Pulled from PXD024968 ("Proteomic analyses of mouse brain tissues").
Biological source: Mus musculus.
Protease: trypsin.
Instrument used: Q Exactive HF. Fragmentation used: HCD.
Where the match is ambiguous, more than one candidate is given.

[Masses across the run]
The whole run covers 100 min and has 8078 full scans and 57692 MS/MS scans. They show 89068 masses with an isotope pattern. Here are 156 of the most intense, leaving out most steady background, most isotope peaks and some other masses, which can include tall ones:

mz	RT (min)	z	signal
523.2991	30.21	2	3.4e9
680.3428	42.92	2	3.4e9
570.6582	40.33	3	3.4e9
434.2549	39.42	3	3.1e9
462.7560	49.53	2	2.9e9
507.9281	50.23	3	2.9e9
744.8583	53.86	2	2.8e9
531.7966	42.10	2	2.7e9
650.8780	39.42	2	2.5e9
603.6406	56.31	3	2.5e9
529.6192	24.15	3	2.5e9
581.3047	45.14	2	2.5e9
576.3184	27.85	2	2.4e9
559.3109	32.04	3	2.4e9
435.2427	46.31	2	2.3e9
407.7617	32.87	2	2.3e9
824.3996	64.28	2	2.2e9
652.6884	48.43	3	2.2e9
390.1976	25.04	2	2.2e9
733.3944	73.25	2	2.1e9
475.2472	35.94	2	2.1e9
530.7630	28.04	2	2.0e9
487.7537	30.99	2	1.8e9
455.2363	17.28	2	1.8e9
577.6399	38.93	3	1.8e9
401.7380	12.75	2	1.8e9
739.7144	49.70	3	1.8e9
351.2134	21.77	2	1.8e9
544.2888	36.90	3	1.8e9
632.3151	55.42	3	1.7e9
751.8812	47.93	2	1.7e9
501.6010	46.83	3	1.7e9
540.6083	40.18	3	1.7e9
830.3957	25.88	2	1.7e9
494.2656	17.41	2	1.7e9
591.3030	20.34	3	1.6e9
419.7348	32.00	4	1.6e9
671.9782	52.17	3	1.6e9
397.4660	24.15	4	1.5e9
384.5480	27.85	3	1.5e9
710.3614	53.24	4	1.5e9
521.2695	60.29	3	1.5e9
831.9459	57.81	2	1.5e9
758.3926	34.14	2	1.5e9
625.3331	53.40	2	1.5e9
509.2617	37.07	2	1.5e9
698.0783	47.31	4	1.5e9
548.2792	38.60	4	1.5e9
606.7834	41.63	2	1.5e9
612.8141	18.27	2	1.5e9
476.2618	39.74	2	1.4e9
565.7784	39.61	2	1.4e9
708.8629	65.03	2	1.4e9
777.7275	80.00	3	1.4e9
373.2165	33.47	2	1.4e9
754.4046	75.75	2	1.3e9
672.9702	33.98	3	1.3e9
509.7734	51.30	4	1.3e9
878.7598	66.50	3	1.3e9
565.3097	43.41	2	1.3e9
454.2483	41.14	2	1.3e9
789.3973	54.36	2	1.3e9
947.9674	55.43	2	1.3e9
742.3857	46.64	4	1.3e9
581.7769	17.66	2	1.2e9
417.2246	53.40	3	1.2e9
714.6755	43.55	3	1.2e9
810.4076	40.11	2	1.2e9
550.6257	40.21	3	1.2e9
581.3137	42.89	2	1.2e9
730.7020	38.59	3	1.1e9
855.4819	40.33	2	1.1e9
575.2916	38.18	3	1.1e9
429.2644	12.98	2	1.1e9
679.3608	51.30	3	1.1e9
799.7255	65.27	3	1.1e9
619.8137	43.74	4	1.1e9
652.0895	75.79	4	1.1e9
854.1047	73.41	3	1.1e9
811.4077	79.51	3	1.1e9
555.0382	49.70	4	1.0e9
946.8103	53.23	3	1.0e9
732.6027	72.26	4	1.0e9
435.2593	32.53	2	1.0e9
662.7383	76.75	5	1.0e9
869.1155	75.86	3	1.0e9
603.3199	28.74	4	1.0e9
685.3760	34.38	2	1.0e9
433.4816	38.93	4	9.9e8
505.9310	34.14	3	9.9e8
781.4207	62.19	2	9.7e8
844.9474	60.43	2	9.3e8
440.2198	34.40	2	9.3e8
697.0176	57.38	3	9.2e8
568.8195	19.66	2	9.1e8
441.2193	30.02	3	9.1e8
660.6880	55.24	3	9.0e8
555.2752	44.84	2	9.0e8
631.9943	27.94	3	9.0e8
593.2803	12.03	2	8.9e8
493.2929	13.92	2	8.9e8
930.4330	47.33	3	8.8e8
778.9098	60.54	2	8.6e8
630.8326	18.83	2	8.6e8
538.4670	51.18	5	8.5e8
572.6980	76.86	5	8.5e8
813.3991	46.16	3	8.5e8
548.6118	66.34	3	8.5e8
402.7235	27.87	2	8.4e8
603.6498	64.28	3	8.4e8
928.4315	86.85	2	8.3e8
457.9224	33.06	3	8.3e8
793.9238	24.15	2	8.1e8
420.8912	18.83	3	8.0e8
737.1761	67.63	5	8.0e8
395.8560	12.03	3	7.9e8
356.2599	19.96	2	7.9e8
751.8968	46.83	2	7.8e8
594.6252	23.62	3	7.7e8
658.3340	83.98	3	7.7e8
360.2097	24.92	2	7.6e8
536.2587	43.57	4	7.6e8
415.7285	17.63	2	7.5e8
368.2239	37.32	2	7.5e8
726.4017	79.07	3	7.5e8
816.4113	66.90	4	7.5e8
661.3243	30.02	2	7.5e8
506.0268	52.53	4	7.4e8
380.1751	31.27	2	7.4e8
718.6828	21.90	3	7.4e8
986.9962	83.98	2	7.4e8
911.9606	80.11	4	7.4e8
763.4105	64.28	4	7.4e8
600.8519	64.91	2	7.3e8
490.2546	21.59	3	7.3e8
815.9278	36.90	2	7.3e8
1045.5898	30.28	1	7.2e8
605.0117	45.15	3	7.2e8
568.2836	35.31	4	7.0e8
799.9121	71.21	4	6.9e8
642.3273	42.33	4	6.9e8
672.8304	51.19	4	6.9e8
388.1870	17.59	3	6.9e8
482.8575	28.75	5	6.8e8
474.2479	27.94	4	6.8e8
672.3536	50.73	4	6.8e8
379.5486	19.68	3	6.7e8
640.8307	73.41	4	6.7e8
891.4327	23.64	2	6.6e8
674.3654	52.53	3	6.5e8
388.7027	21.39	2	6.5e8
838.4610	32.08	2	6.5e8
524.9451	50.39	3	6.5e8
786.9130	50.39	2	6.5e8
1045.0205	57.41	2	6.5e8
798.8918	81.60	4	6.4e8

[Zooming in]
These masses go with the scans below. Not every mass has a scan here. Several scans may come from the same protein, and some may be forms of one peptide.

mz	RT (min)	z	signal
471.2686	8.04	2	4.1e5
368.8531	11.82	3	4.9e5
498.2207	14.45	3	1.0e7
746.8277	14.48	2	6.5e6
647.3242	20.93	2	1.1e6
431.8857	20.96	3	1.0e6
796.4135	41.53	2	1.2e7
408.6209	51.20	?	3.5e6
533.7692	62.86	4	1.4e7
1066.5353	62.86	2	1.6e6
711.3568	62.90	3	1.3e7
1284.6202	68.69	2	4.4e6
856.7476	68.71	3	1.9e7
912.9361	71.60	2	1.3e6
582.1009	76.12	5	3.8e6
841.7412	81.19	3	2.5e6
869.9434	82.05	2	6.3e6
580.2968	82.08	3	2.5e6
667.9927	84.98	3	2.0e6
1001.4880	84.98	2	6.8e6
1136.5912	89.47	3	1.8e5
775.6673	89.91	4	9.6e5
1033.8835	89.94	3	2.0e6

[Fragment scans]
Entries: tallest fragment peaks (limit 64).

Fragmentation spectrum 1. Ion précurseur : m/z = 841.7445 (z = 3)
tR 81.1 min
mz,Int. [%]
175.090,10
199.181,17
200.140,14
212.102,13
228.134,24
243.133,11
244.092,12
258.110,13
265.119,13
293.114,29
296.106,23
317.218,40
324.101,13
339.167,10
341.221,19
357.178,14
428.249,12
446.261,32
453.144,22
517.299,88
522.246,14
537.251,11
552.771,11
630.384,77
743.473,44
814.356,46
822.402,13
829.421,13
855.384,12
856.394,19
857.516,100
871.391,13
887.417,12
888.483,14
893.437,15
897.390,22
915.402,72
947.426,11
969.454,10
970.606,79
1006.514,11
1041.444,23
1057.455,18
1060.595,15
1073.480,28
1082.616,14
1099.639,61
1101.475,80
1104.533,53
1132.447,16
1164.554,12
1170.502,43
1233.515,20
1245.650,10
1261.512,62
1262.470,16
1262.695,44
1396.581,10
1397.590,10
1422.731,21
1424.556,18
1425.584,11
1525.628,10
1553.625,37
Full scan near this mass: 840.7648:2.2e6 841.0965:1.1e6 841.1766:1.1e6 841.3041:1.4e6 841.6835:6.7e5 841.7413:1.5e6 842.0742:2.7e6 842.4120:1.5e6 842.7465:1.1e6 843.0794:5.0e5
Sequences that fit:
* MAYRYETWC[+57.0215]YELNLIAEGLK | very high
Assigned peaks:
a2: 175.090
internal LN-CO: 200.140
internal LN: 228.134
internal EL: 243.133
internal AEG: 258.110
internal YE-CO: 265.119
internal YE: 293.114
internal C[+57.0215]Y-CO: 296.106
y3: 317.218
internal C[+57.0215]Y: 324.101
internal ELN-H2O: 339.167
internal LNL: 341.221
internal ELN: 357.178
y4-H2O: 428.249
y4: 446.261
internal C[+57.0215]YE: 453.144
y5: 517.299
b4: 522.246
y6: 630.384
y7: 743.473
b6: 814.356
y8: 857.516
b7-H2O: 897.390
b7: 915.402
b14^2+: 947.426
y9: 970.606
y10-NH3: 1082.616
y10: 1099.639
b8: 1101.475
a9: 1233.515
b9: 1261.512
y11: 1262.695
a10: 1396.581
a10 isotope: 1397.590
y12: 1422.731
b10: 1424.556
a11: 1525.628
b11: 1553.625

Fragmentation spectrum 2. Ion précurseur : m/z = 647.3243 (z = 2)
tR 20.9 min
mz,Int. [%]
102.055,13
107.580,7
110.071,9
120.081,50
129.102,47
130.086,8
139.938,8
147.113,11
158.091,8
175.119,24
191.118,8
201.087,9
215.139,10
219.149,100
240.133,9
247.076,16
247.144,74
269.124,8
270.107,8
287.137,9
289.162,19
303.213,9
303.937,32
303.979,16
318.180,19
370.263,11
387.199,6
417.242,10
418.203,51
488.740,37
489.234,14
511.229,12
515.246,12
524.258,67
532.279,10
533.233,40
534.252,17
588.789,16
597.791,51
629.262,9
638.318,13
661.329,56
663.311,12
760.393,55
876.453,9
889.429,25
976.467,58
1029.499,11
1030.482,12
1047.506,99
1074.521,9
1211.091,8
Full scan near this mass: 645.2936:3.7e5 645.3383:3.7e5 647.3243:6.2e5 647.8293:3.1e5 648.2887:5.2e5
Sequences that fit:
* VFASEVKDEGGR | very high
Assigned peaks:
E immonium: 102.055
F immonium: 120.081
y1-NH3: 158.091
y1: 175.119
a2: 219.149
b2: 247.144
y3: 289.162
b3: 318.180
b4-H2O: 387.199
y4: 418.203
y9^2+: 488.740
y10-H2O^2+: 515.246
y10^2+: 524.258
y5: 533.233
b5: 534.252
y11-H2O^2+: 588.789
y11^2+: 597.791
precursor-H2O^2+: 638.318
y6: 661.329
y7: 760.393
b8: 876.453
y8: 889.429
y9: 976.467
y10-H2O: 1029.499
y10-NH3: 1030.482
y10: 1047.506

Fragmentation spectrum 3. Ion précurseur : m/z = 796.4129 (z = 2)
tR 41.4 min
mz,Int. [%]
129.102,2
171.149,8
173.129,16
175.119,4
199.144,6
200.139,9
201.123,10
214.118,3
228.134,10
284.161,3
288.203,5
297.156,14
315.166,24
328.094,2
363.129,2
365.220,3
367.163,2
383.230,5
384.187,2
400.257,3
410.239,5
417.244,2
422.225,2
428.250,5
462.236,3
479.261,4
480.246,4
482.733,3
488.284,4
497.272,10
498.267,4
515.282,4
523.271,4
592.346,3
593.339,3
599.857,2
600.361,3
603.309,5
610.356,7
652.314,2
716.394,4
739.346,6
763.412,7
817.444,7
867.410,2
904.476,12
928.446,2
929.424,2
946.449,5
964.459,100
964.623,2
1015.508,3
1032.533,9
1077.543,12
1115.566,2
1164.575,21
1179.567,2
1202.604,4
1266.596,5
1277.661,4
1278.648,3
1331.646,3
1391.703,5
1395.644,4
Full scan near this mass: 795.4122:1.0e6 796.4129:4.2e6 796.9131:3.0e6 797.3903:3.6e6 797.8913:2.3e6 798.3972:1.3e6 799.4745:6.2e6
Sequences that fit:
* TVNLSIPQSETSSTK | very high
Assigned peaks:
y1-H2O: 129.102
a2: 173.129
internal NL-CO: 200.139
b2: 201.123
internal VN: 214.118
internal NL: 228.134
b3-H2O: 297.156
b3: 315.166
a4: 400.257
b4-H2O: 410.239
y4: 422.225
b4: 428.250
y9^2+: 482.733
b5-H2O: 497.272
b5: 515.282
y5: 523.271
b6-H2O: 610.356
y6: 652.314
y7: 739.346
y8: 867.410
y9-H2O: 946.449
y9: 964.459
y10: 1077.543
y11: 1164.575
y12: 1277.661
y13: 1391.703
Likely also present: VVESM[+15.9949]QSTLDAEIR, charge 2, m/z 797.39; its peaks: y1 175.119, b2 199.144, y2 288.203, y3 417.244, y4 488.284, y5 603.309, y6 716.394, y7 817.444, y8 904.476, y9 1032.533, y10 1179.567, y11 1266.596, y12 1395.644

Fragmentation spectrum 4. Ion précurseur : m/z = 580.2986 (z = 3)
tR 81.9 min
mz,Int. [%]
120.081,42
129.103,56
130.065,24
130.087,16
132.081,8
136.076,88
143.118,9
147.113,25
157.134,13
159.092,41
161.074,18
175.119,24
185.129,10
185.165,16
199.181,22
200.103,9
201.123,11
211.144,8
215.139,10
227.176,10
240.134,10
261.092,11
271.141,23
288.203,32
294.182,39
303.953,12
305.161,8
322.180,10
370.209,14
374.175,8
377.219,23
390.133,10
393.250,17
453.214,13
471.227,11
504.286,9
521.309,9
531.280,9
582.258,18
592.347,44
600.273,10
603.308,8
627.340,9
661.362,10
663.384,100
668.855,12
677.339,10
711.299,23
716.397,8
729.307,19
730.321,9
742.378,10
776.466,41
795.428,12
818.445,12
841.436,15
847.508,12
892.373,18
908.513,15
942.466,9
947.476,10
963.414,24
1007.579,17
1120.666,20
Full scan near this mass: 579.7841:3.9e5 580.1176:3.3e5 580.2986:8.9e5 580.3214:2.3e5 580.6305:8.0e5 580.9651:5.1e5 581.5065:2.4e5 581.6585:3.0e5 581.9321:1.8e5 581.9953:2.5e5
Sequences that fit:
* EPLMEEYAIAAQVFK | very high
Assigned peaks:
F immonium: 120.081
y1-H2O: 129.103
y1-NH3: 130.087
Y immonium: 136.076
y1: 147.113
internal AI-CO: 157.134
internal AI: 185.129
internal AQ: 200.103
internal PL: 211.144
internal ME: 261.092
internal AAQ: 271.141
y2: 294.182
b3-H2O: 322.180
internal AAQV: 370.209
internal LME: 374.175
internal MEE: 390.133
y3: 393.250
b4-H2O: 453.214
b4: 471.227
y4-NH3: 504.286
y4: 521.309
b5-H2O: 582.258
y5: 592.347
b5: 600.273
y6: 663.384
b6-H2O: 711.299
b6: 729.307
y7: 776.466
y8: 847.508
b7: 892.373
b8: 963.414

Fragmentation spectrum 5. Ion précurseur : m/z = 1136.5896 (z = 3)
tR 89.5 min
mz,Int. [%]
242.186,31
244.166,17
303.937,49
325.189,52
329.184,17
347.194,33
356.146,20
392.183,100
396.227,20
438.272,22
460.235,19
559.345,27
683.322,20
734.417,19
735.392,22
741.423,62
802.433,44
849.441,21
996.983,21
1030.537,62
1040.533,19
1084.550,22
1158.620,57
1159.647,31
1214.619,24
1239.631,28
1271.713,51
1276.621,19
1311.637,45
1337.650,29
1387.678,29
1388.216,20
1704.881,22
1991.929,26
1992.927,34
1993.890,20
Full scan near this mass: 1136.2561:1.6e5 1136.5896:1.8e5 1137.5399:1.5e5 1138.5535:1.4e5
Sequences that fit:
* DLYLKTDNYIN[+0.9840]GEYFATIIKEVGADLVEAK as its M+1 isotope | low
* DLYLKTDNYINGEYFATIIKEVGADLVEAK as its M+2 isotope | very low
Either deamidation, or the instrument picked a heavier isotope.
Assigned peaks for the first candidate:
internal LK: 242.186
y3-H2O: 329.184
y3: 347.194
b3: 392.183
y5: 559.345
b6: 734.417
y8: 802.433
b7: 849.441
y10: 1030.537
y20^2+: 1084.550
y11: 1158.620
b10: 1239.631
y12: 1271.713
b11-NH3: 1337.650
y25^2+: 1387.678

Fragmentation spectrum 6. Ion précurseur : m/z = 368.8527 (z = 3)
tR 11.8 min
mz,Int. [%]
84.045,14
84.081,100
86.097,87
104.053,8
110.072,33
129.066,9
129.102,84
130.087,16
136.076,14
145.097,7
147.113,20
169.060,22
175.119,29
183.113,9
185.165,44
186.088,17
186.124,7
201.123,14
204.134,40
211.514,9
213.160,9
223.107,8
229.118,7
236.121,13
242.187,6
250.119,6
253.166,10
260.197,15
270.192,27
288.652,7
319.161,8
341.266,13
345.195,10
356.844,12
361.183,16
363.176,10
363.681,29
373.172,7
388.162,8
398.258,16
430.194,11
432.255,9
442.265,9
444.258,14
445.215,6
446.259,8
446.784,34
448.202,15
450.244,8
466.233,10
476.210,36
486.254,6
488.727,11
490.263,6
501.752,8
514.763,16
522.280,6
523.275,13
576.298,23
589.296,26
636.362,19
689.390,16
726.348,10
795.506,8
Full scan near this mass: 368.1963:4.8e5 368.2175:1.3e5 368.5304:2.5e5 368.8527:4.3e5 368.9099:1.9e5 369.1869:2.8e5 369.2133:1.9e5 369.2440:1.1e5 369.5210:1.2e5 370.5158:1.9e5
Sequences that fit:
* KSYHIDADR | very high
Assigned peaks:
K-NH3 immonium: 84.081
L/I immonium: 86.097
H immonium: 110.072
Y immonium: 136.076
y1: 175.119
b4-NH3^2+: 250.119
y3: 361.183
precursor-NH3^3+: 363.176
y6^2+: 363.681
internal SYH: 388.162
y7^2+: 445.215
y4: 476.210
y8^2+: 488.727
y5: 589.296
y6: 726.348

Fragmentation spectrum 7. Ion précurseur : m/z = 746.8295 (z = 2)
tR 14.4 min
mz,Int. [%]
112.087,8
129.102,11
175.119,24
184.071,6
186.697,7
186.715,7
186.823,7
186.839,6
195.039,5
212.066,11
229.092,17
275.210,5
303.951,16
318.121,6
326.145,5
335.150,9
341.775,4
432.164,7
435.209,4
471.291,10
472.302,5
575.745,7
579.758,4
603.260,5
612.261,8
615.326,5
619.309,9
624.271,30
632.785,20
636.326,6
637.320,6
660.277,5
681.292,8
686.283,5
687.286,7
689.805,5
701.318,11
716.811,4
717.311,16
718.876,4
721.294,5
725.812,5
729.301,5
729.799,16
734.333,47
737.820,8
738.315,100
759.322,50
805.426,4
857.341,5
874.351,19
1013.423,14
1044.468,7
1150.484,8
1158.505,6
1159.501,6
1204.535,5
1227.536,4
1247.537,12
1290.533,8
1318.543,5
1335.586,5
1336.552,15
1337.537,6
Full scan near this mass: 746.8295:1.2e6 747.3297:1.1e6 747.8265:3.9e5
Sequences that fit:
* NNPHRDFYNC[+57.0215]R | very high
Assigned peaks:
R-NH3 immonium: 112.087
y1: 175.119
b2-NH3: 212.066
b2: 229.092
y2-NH3: 318.121
b3: 326.145
y2: 335.150
y3-NH3: 432.164
y8-NH3^2+: 575.745
b9^2+: 579.758
y4: 612.261
b5: 619.309
y9-NH3^2+: 624.271
y9^2+: 632.785
y10-NH3^2+: 681.292
y10^2+: 689.805
b6-NH3: 717.311
b6: 734.333
precursor-H2O^2+: 737.820
precursor-NH3^2+: 738.315
y5: 759.322
y6: 874.351
y7-NH3: 1013.423
b8: 1044.468
y8-NH3: 1150.484
b9: 1158.505
b9 isotope: 1159.501
y9-NH3: 1247.537
b10: 1318.543

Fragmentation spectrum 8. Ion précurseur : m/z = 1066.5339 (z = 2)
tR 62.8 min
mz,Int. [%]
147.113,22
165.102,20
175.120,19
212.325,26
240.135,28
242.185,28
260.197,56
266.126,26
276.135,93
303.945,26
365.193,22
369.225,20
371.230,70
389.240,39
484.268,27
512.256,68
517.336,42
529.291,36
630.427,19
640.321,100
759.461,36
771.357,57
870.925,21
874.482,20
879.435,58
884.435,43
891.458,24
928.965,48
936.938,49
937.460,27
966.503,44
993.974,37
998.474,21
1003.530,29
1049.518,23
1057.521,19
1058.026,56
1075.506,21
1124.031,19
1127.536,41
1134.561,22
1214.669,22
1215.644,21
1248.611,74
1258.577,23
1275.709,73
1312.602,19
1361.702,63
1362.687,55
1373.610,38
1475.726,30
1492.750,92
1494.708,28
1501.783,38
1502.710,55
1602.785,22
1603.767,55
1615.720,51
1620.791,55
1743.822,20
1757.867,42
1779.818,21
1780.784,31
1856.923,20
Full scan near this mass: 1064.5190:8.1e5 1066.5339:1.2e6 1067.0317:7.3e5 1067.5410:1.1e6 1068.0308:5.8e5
Sequences that fit:
* FQVHQMLNEMDELKELK | very high
Assigned peaks:
y1: 147.113
y2-H2O: 242.185
y2: 260.197
internal HQ: 266.126
b2: 276.135
internal QVH: 365.193
y3-H2O: 371.230
y3: 389.240
a4: 484.268
b4: 512.256
y4: 517.336
y5: 630.427
b5: 640.321
y6: 759.461
b6: 771.357
y14-NH3^2+: 870.925
y7: 874.482
y14^2+: 879.435
b7: 884.435
y15^2+: 928.965
b15^2+: 936.938
b8: 998.474
precursor-H2O^2+: 1057.521
precursor-NH3^2+: 1058.026
b9: 1127.536
y9: 1134.561
y10: 1248.611
b10: 1258.577
y11: 1361.702
b11: 1373.610
y12-NH3: 1475.726
y12: 1492.750
y13-H2O: 1602.785
y13-NH3: 1603.767
b13: 1615.720
y13: 1620.791
b14: 1743.822
y14: 1757.867
y15: 1856.923

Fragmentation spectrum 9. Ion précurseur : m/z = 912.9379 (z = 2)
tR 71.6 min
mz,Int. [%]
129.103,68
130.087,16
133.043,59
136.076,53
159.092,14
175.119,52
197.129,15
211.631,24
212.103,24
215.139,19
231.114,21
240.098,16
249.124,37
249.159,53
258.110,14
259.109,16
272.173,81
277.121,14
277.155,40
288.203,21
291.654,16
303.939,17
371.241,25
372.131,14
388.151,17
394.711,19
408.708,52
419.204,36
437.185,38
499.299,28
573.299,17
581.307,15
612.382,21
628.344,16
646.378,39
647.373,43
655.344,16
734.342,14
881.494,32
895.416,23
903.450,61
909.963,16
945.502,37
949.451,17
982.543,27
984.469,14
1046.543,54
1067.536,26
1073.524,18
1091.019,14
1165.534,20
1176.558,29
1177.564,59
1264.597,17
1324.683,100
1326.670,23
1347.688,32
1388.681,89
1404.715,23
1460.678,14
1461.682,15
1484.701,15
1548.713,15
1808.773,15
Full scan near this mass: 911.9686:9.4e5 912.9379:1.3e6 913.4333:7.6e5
Sequences that fit:
* IYC[+57.0215]PNMTWM[+15.9949]IQVPR | very high
Assigned peaks:
C(cam) immonium: 133.043
Y immonium: 136.076
W immonium: 159.092
y1: 175.119
a2: 249.159
y2: 272.173
b2: 277.155
y3: 371.241
internal C[+57.0215]PN: 372.131
b3: 437.185
y4: 499.299
y5: 612.382
y7-CH4SO: 881.494
y7: 945.502
y8-CH4SO: 982.543
y8: 1046.543
y11-CH4SO: 1324.683
y11: 1388.681
y12: 1548.713

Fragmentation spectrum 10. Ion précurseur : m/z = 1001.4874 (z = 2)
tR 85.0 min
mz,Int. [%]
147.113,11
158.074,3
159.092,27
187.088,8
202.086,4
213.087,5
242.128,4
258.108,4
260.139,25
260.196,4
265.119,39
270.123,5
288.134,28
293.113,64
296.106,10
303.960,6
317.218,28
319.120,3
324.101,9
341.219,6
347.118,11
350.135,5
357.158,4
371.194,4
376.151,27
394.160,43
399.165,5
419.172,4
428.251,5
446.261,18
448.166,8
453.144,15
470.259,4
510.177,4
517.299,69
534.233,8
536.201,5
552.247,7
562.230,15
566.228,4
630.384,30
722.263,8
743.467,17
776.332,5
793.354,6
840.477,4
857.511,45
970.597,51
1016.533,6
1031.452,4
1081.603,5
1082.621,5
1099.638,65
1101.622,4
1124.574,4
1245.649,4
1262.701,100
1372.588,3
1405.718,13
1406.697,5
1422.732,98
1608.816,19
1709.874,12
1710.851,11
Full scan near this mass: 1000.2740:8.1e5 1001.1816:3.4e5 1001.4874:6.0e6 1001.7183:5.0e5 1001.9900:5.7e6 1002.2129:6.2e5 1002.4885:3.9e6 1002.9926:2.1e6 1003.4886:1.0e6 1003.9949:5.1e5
Against scan 1, the neutral mass is about 521.25 Da lighter. Recurring here: scan 1's y5, y6, y7, y8, y9, y10, y11 and y12. Moved by the same mass: scan 1's b6 to 293.113 (b2 here), b7 to 394.160 (b3 here).
Sequences that fit:
* YETWC[+57.0215]YELNLIAEGLK | very high
Assigned peaks:
y1: 147.113
W immonium: 159.092
internal AEG: 258.108
internal TW-CO: 260.139
y2: 260.196
a2: 265.119
internal TW-H2O: 270.123
internal TW: 288.134
b2: 293.113
internal C[+57.0215]Y-CO: 296.106
y3: 317.218
internal WC[+57.0215]-CO: 319.120
internal C[+57.0215]Y: 324.101
internal LNL: 341.219
internal WC[+57.0215]: 347.118
internal IAEG: 371.194
b3-H2O: 376.151
b3: 394.160
y4-H2O: 428.251
y4: 446.261
internal TWC[+57.0215]: 448.166
internal C[+57.0215]YE: 453.144
internal ELNL: 470.259
y5: 517.299
b4-H2O: 562.230
internal C[+57.0215]YEL: 566.228
y6: 630.384
b5-H2O: 722.263
y7: 743.467
y8-NH3: 840.477
y8: 857.511
y9: 970.597
y10-NH3: 1082.621
y10: 1099.638
y11: 1262.701
b10: 1372.588
y12-NH3: 1405.718
y12: 1422.732
y13: 1608.816
y14: 1709.874

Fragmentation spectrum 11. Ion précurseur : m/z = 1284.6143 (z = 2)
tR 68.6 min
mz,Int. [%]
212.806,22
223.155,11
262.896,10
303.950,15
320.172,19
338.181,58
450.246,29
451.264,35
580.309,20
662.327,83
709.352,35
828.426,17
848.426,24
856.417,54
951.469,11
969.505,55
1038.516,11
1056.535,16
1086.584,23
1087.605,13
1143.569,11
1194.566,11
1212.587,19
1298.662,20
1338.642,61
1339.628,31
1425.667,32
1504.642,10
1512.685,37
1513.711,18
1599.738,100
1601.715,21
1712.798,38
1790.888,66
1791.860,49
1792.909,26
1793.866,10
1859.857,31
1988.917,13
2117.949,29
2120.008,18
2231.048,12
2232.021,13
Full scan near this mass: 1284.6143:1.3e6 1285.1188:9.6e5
Sequences that fit:
* LSHIEEFISSSPTYESVPDFQR | very high
Assigned peaks:
b3-H2O: 320.172
b3: 338.181
y3: 450.246
b4: 451.264
b5: 580.309
y5: 662.327
b6: 709.352
a7: 828.426
y7: 848.426
b7: 856.417
b8: 969.505
b9-H2O: 1038.516
b9: 1056.535
b10: 1143.569
b11-H2O: 1212.587
y11: 1338.642
y12: 1425.667
y13: 1512.685
y14: 1599.738
y15: 1712.798
y16: 1859.857
y17: 1988.917
y18: 2117.949
y19: 2231.048

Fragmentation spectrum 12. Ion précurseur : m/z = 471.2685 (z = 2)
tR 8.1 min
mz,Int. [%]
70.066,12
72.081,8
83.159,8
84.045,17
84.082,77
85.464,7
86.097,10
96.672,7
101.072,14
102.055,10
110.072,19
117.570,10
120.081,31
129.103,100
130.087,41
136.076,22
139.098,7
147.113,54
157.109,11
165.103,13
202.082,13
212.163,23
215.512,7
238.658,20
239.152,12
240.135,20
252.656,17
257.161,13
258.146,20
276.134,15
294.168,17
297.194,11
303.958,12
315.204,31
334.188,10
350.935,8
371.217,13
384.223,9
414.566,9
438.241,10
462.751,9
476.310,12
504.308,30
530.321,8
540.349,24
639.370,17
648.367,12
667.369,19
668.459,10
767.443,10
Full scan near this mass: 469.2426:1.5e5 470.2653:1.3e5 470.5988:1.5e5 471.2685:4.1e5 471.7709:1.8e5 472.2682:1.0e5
Sequences that fit:
* RHPLYQK | very high
Assigned peaks:
P immonium: 70.066
Q-NH3 immonium: 84.045
K-NH3 immonium: 84.082
L/I immonium: 86.097
Q immonium: 101.072
H immonium: 110.072
y1-H2O: 129.103
y1-NH3: 130.087
Y immonium: 136.076
y1: 147.113
b4^2+: 252.656
y2-H2O: 257.161
y2-NH3: 258.146
b2: 294.168
b5^2+: 334.188
y3: 438.241
a4: 476.310
b4: 504.308
a5: 639.370
y5: 648.367
b5: 667.369

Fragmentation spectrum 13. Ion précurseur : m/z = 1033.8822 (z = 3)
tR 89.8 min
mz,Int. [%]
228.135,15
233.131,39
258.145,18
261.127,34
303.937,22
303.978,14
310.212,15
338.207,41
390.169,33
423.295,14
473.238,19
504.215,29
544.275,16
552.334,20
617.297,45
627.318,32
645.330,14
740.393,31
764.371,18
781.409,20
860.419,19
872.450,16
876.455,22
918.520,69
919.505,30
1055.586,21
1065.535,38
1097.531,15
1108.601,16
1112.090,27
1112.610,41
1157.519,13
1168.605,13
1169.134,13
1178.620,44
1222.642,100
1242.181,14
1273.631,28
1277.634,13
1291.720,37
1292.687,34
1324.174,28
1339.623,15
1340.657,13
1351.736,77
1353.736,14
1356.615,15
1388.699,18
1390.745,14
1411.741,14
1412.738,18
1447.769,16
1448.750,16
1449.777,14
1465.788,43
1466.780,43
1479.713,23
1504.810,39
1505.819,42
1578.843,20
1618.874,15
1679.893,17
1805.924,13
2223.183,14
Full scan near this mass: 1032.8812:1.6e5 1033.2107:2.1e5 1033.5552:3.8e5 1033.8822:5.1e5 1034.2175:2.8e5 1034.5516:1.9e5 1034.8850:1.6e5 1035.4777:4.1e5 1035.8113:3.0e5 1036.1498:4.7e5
Sequences that fit:
* M[+15.9949]LENIFLPVFEATINPQAHPDLSVFLK | high
Assigned peaks:
a2: 233.131
b2: 261.127
internal LPV: 310.212
b3: 390.169
internal PVFE: 473.238
b4: 504.215
internal PVFEA: 544.275
b5: 617.297
b6: 764.371
y14-NH3^2+: 781.409
b7-NH3: 860.419
y8: 918.520
y9: 1055.586
y10-H2O: 1108.601
y20^2+: 1112.090
y22^2+: 1242.181
y12: 1351.736
b25-H2O^2+: 1411.741
y13-H2O: 1447.769
y13-NH3: 1448.750
y13: 1465.788
y13 isotope: 1466.780
y14: 1578.843
y15: 1679.893
y20: 2223.183

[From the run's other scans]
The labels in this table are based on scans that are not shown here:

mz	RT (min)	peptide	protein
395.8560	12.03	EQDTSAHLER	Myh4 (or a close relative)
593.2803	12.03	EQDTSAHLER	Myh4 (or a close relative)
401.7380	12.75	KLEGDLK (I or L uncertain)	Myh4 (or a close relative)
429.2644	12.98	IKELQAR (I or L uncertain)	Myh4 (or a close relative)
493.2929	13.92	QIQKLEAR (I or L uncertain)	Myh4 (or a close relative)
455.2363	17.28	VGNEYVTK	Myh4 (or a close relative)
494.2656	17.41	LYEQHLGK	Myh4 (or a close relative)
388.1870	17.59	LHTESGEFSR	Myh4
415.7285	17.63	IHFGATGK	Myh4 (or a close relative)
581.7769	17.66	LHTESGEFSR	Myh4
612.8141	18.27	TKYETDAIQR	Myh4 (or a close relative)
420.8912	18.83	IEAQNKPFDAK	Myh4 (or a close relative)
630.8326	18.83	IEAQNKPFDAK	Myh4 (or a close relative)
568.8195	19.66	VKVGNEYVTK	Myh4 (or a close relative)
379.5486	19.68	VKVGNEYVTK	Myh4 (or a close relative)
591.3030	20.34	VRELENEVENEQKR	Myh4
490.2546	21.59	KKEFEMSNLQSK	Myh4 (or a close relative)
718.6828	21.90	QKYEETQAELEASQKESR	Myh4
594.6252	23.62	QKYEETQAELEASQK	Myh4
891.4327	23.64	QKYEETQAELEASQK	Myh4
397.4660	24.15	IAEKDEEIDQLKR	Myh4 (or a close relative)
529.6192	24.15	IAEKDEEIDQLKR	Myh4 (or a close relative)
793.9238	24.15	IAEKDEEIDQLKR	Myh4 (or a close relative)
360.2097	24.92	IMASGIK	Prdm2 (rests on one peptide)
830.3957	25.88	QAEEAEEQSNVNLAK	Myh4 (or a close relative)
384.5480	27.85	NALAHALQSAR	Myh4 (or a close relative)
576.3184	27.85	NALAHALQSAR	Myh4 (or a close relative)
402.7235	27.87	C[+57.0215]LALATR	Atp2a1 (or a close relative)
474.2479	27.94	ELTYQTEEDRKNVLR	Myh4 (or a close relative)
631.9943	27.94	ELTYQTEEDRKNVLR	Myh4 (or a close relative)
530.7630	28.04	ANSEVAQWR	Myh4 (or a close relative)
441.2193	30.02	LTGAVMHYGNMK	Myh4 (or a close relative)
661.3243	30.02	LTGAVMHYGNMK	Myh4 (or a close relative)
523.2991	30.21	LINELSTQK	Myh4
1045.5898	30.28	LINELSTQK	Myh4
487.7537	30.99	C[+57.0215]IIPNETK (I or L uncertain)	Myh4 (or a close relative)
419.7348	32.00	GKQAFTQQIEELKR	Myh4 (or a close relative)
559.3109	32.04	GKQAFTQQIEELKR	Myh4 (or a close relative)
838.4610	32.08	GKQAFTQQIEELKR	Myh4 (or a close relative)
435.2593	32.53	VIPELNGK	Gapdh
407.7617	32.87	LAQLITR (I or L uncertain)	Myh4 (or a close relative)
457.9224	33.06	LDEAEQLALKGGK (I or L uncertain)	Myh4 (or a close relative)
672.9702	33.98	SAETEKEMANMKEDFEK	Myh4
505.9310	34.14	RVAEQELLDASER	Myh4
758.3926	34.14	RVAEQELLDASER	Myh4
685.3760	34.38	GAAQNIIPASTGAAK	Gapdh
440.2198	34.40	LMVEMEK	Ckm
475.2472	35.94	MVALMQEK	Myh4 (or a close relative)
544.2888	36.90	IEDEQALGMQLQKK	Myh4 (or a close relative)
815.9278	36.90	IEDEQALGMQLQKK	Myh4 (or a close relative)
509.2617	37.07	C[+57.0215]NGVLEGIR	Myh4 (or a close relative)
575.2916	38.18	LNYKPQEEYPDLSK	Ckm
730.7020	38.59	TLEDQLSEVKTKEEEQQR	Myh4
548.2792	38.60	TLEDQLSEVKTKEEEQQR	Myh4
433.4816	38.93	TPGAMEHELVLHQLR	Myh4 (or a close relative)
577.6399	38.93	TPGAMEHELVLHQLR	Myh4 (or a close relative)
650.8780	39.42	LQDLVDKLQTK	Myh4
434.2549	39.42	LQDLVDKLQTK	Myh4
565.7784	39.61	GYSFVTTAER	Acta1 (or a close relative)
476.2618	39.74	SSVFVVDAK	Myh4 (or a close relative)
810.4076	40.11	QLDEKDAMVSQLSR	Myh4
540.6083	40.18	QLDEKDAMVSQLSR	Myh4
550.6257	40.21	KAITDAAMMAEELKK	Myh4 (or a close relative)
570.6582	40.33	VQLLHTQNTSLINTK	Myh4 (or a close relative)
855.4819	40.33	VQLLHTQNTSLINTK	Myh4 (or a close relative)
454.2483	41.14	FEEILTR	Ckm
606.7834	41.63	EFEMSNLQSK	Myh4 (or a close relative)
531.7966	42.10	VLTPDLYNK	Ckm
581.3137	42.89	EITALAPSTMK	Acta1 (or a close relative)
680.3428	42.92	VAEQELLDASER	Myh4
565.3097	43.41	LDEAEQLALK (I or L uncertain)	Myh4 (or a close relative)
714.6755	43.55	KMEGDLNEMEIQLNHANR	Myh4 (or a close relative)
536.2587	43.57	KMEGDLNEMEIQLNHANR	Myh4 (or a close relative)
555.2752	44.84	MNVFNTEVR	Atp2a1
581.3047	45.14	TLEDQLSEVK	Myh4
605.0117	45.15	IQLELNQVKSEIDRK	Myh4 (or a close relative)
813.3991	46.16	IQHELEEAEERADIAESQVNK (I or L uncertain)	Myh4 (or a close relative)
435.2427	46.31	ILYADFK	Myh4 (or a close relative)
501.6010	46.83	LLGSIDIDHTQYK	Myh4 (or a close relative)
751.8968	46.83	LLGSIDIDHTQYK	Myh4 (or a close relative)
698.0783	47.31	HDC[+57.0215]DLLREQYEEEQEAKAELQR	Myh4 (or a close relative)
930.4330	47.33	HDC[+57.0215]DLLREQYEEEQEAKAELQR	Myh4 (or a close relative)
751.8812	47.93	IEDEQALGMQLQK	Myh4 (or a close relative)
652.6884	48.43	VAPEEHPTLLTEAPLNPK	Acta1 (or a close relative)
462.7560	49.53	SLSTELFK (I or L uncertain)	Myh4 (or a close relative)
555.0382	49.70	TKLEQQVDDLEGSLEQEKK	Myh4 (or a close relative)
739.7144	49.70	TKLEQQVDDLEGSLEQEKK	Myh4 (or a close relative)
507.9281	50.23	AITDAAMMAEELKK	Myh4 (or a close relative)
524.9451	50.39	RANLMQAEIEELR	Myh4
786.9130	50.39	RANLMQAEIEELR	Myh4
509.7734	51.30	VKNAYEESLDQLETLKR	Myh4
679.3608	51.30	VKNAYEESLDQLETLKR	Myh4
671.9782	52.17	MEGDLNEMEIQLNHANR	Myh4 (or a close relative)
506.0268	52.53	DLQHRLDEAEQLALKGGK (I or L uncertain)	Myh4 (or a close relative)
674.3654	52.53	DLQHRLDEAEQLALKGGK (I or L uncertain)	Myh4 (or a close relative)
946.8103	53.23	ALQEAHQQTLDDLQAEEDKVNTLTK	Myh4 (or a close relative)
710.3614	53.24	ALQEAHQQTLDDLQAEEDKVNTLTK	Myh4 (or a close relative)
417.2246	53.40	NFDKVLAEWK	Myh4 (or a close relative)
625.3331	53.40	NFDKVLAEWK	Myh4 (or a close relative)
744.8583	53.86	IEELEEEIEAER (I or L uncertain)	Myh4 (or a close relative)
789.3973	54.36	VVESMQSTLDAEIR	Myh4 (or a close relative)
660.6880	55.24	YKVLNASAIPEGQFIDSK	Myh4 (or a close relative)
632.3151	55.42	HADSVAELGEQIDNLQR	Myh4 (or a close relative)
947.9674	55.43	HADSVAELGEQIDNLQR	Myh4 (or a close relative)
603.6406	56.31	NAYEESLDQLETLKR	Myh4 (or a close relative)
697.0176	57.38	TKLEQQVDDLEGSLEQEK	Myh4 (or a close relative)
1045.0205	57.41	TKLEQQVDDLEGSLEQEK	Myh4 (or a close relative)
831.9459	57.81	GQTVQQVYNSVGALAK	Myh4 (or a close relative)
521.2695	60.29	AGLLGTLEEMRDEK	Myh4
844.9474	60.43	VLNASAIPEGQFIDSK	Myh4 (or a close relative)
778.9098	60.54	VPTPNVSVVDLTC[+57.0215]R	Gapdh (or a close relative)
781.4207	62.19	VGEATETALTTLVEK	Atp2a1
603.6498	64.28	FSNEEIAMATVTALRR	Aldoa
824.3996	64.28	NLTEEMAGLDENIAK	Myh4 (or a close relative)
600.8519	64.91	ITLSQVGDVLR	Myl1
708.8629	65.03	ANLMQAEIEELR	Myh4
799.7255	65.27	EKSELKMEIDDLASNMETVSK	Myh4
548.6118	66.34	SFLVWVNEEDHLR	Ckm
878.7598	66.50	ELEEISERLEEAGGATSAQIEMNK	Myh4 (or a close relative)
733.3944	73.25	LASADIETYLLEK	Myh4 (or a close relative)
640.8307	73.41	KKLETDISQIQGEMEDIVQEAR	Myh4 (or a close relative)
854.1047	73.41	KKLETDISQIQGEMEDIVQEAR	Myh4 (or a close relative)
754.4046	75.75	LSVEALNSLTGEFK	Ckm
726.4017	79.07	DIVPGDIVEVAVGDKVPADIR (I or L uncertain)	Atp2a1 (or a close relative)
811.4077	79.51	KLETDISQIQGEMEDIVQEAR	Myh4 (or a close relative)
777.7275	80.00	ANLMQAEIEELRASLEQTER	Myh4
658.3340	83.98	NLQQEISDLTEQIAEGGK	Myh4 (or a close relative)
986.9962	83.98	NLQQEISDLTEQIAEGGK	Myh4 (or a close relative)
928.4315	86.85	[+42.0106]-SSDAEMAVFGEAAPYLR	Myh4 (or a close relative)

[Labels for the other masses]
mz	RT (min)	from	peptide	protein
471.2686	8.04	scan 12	RHPLYQK	Scrn3
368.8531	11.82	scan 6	KSYHIDADR	Ampd1
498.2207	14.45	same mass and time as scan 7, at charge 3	NNPHRDFYNC[+57.0215]R	Ampd1
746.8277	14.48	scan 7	NNPHRDFYNC[+57.0215]R	Ampd1
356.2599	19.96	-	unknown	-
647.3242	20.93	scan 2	VFASEVKDEGGR	Ampd1
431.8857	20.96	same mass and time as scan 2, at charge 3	VFASEVKDEGGR	Ampd1
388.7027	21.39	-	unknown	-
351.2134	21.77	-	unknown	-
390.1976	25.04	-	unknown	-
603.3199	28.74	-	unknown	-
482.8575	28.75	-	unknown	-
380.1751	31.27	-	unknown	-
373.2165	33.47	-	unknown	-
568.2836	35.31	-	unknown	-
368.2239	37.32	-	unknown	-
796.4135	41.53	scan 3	TVNLSIPQSETSSTK	Ampd1
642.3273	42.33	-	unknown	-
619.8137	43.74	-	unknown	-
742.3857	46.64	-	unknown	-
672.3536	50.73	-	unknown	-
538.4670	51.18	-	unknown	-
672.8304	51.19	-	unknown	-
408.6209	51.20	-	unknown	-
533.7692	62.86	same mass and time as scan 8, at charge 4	FQVHQMLNEMDELKELK	Ampd1
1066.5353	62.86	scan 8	FQVHQMLNEMDELKELK	Ampd1
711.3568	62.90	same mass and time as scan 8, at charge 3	FQVHQMLNEMDELKELK	Ampd1
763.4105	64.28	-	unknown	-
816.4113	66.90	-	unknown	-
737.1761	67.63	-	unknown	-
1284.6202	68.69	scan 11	LSHIEEFISSSPTYESVPDFQR	Ampd1
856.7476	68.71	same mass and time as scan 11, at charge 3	LSHIEEFISSSPTYESVPDFQR	Ampd1
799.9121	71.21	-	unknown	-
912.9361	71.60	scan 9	IYC[+57.0215]PNMTWM[+15.9949]IQVPR	Ampd1
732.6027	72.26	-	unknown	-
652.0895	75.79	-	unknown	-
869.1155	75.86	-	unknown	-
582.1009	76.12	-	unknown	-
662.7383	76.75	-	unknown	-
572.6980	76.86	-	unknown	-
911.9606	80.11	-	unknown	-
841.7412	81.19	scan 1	MAYRYETWC[+57.0215]YELNLIAEGLK	Ampd1
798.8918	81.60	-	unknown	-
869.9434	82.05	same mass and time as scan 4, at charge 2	EPLMEEYAIAAQVFK	Ampd1
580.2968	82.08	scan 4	EPLMEEYAIAAQVFK	Ampd1
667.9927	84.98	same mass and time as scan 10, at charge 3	YETWC[+57.0215]YELNLIAEGLK	Ampd1
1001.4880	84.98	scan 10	YETWC[+57.0215]YELNLIAEGLK	Ampd1
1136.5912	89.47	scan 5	DLYLKTDNYIN[+0.9840]GEYFATIIKEVGADLVEAK as its M+1 isotope (uncertain)	Ampd1
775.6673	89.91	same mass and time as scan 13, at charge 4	M[+15.9949]LENIFLPVFEATINPQAHPDLSVFLK	Ampd1
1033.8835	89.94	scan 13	M[+15.9949]LENIFLPVFEATINPQAHPDLSVFLK	Ampd1

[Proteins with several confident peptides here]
- Scans 1, 2, 3, 4, 5, 6, 7, 8, 9, 10, 11 and 13: 12 peptides of AMP deaminase 1 (Ampd1, Q3V1D3). These scans cover residues 24-35, 79-115, 269-296, 319-327, 387-416, 446-459, 476-502, 657-671 and 723-742 of its 745 residues.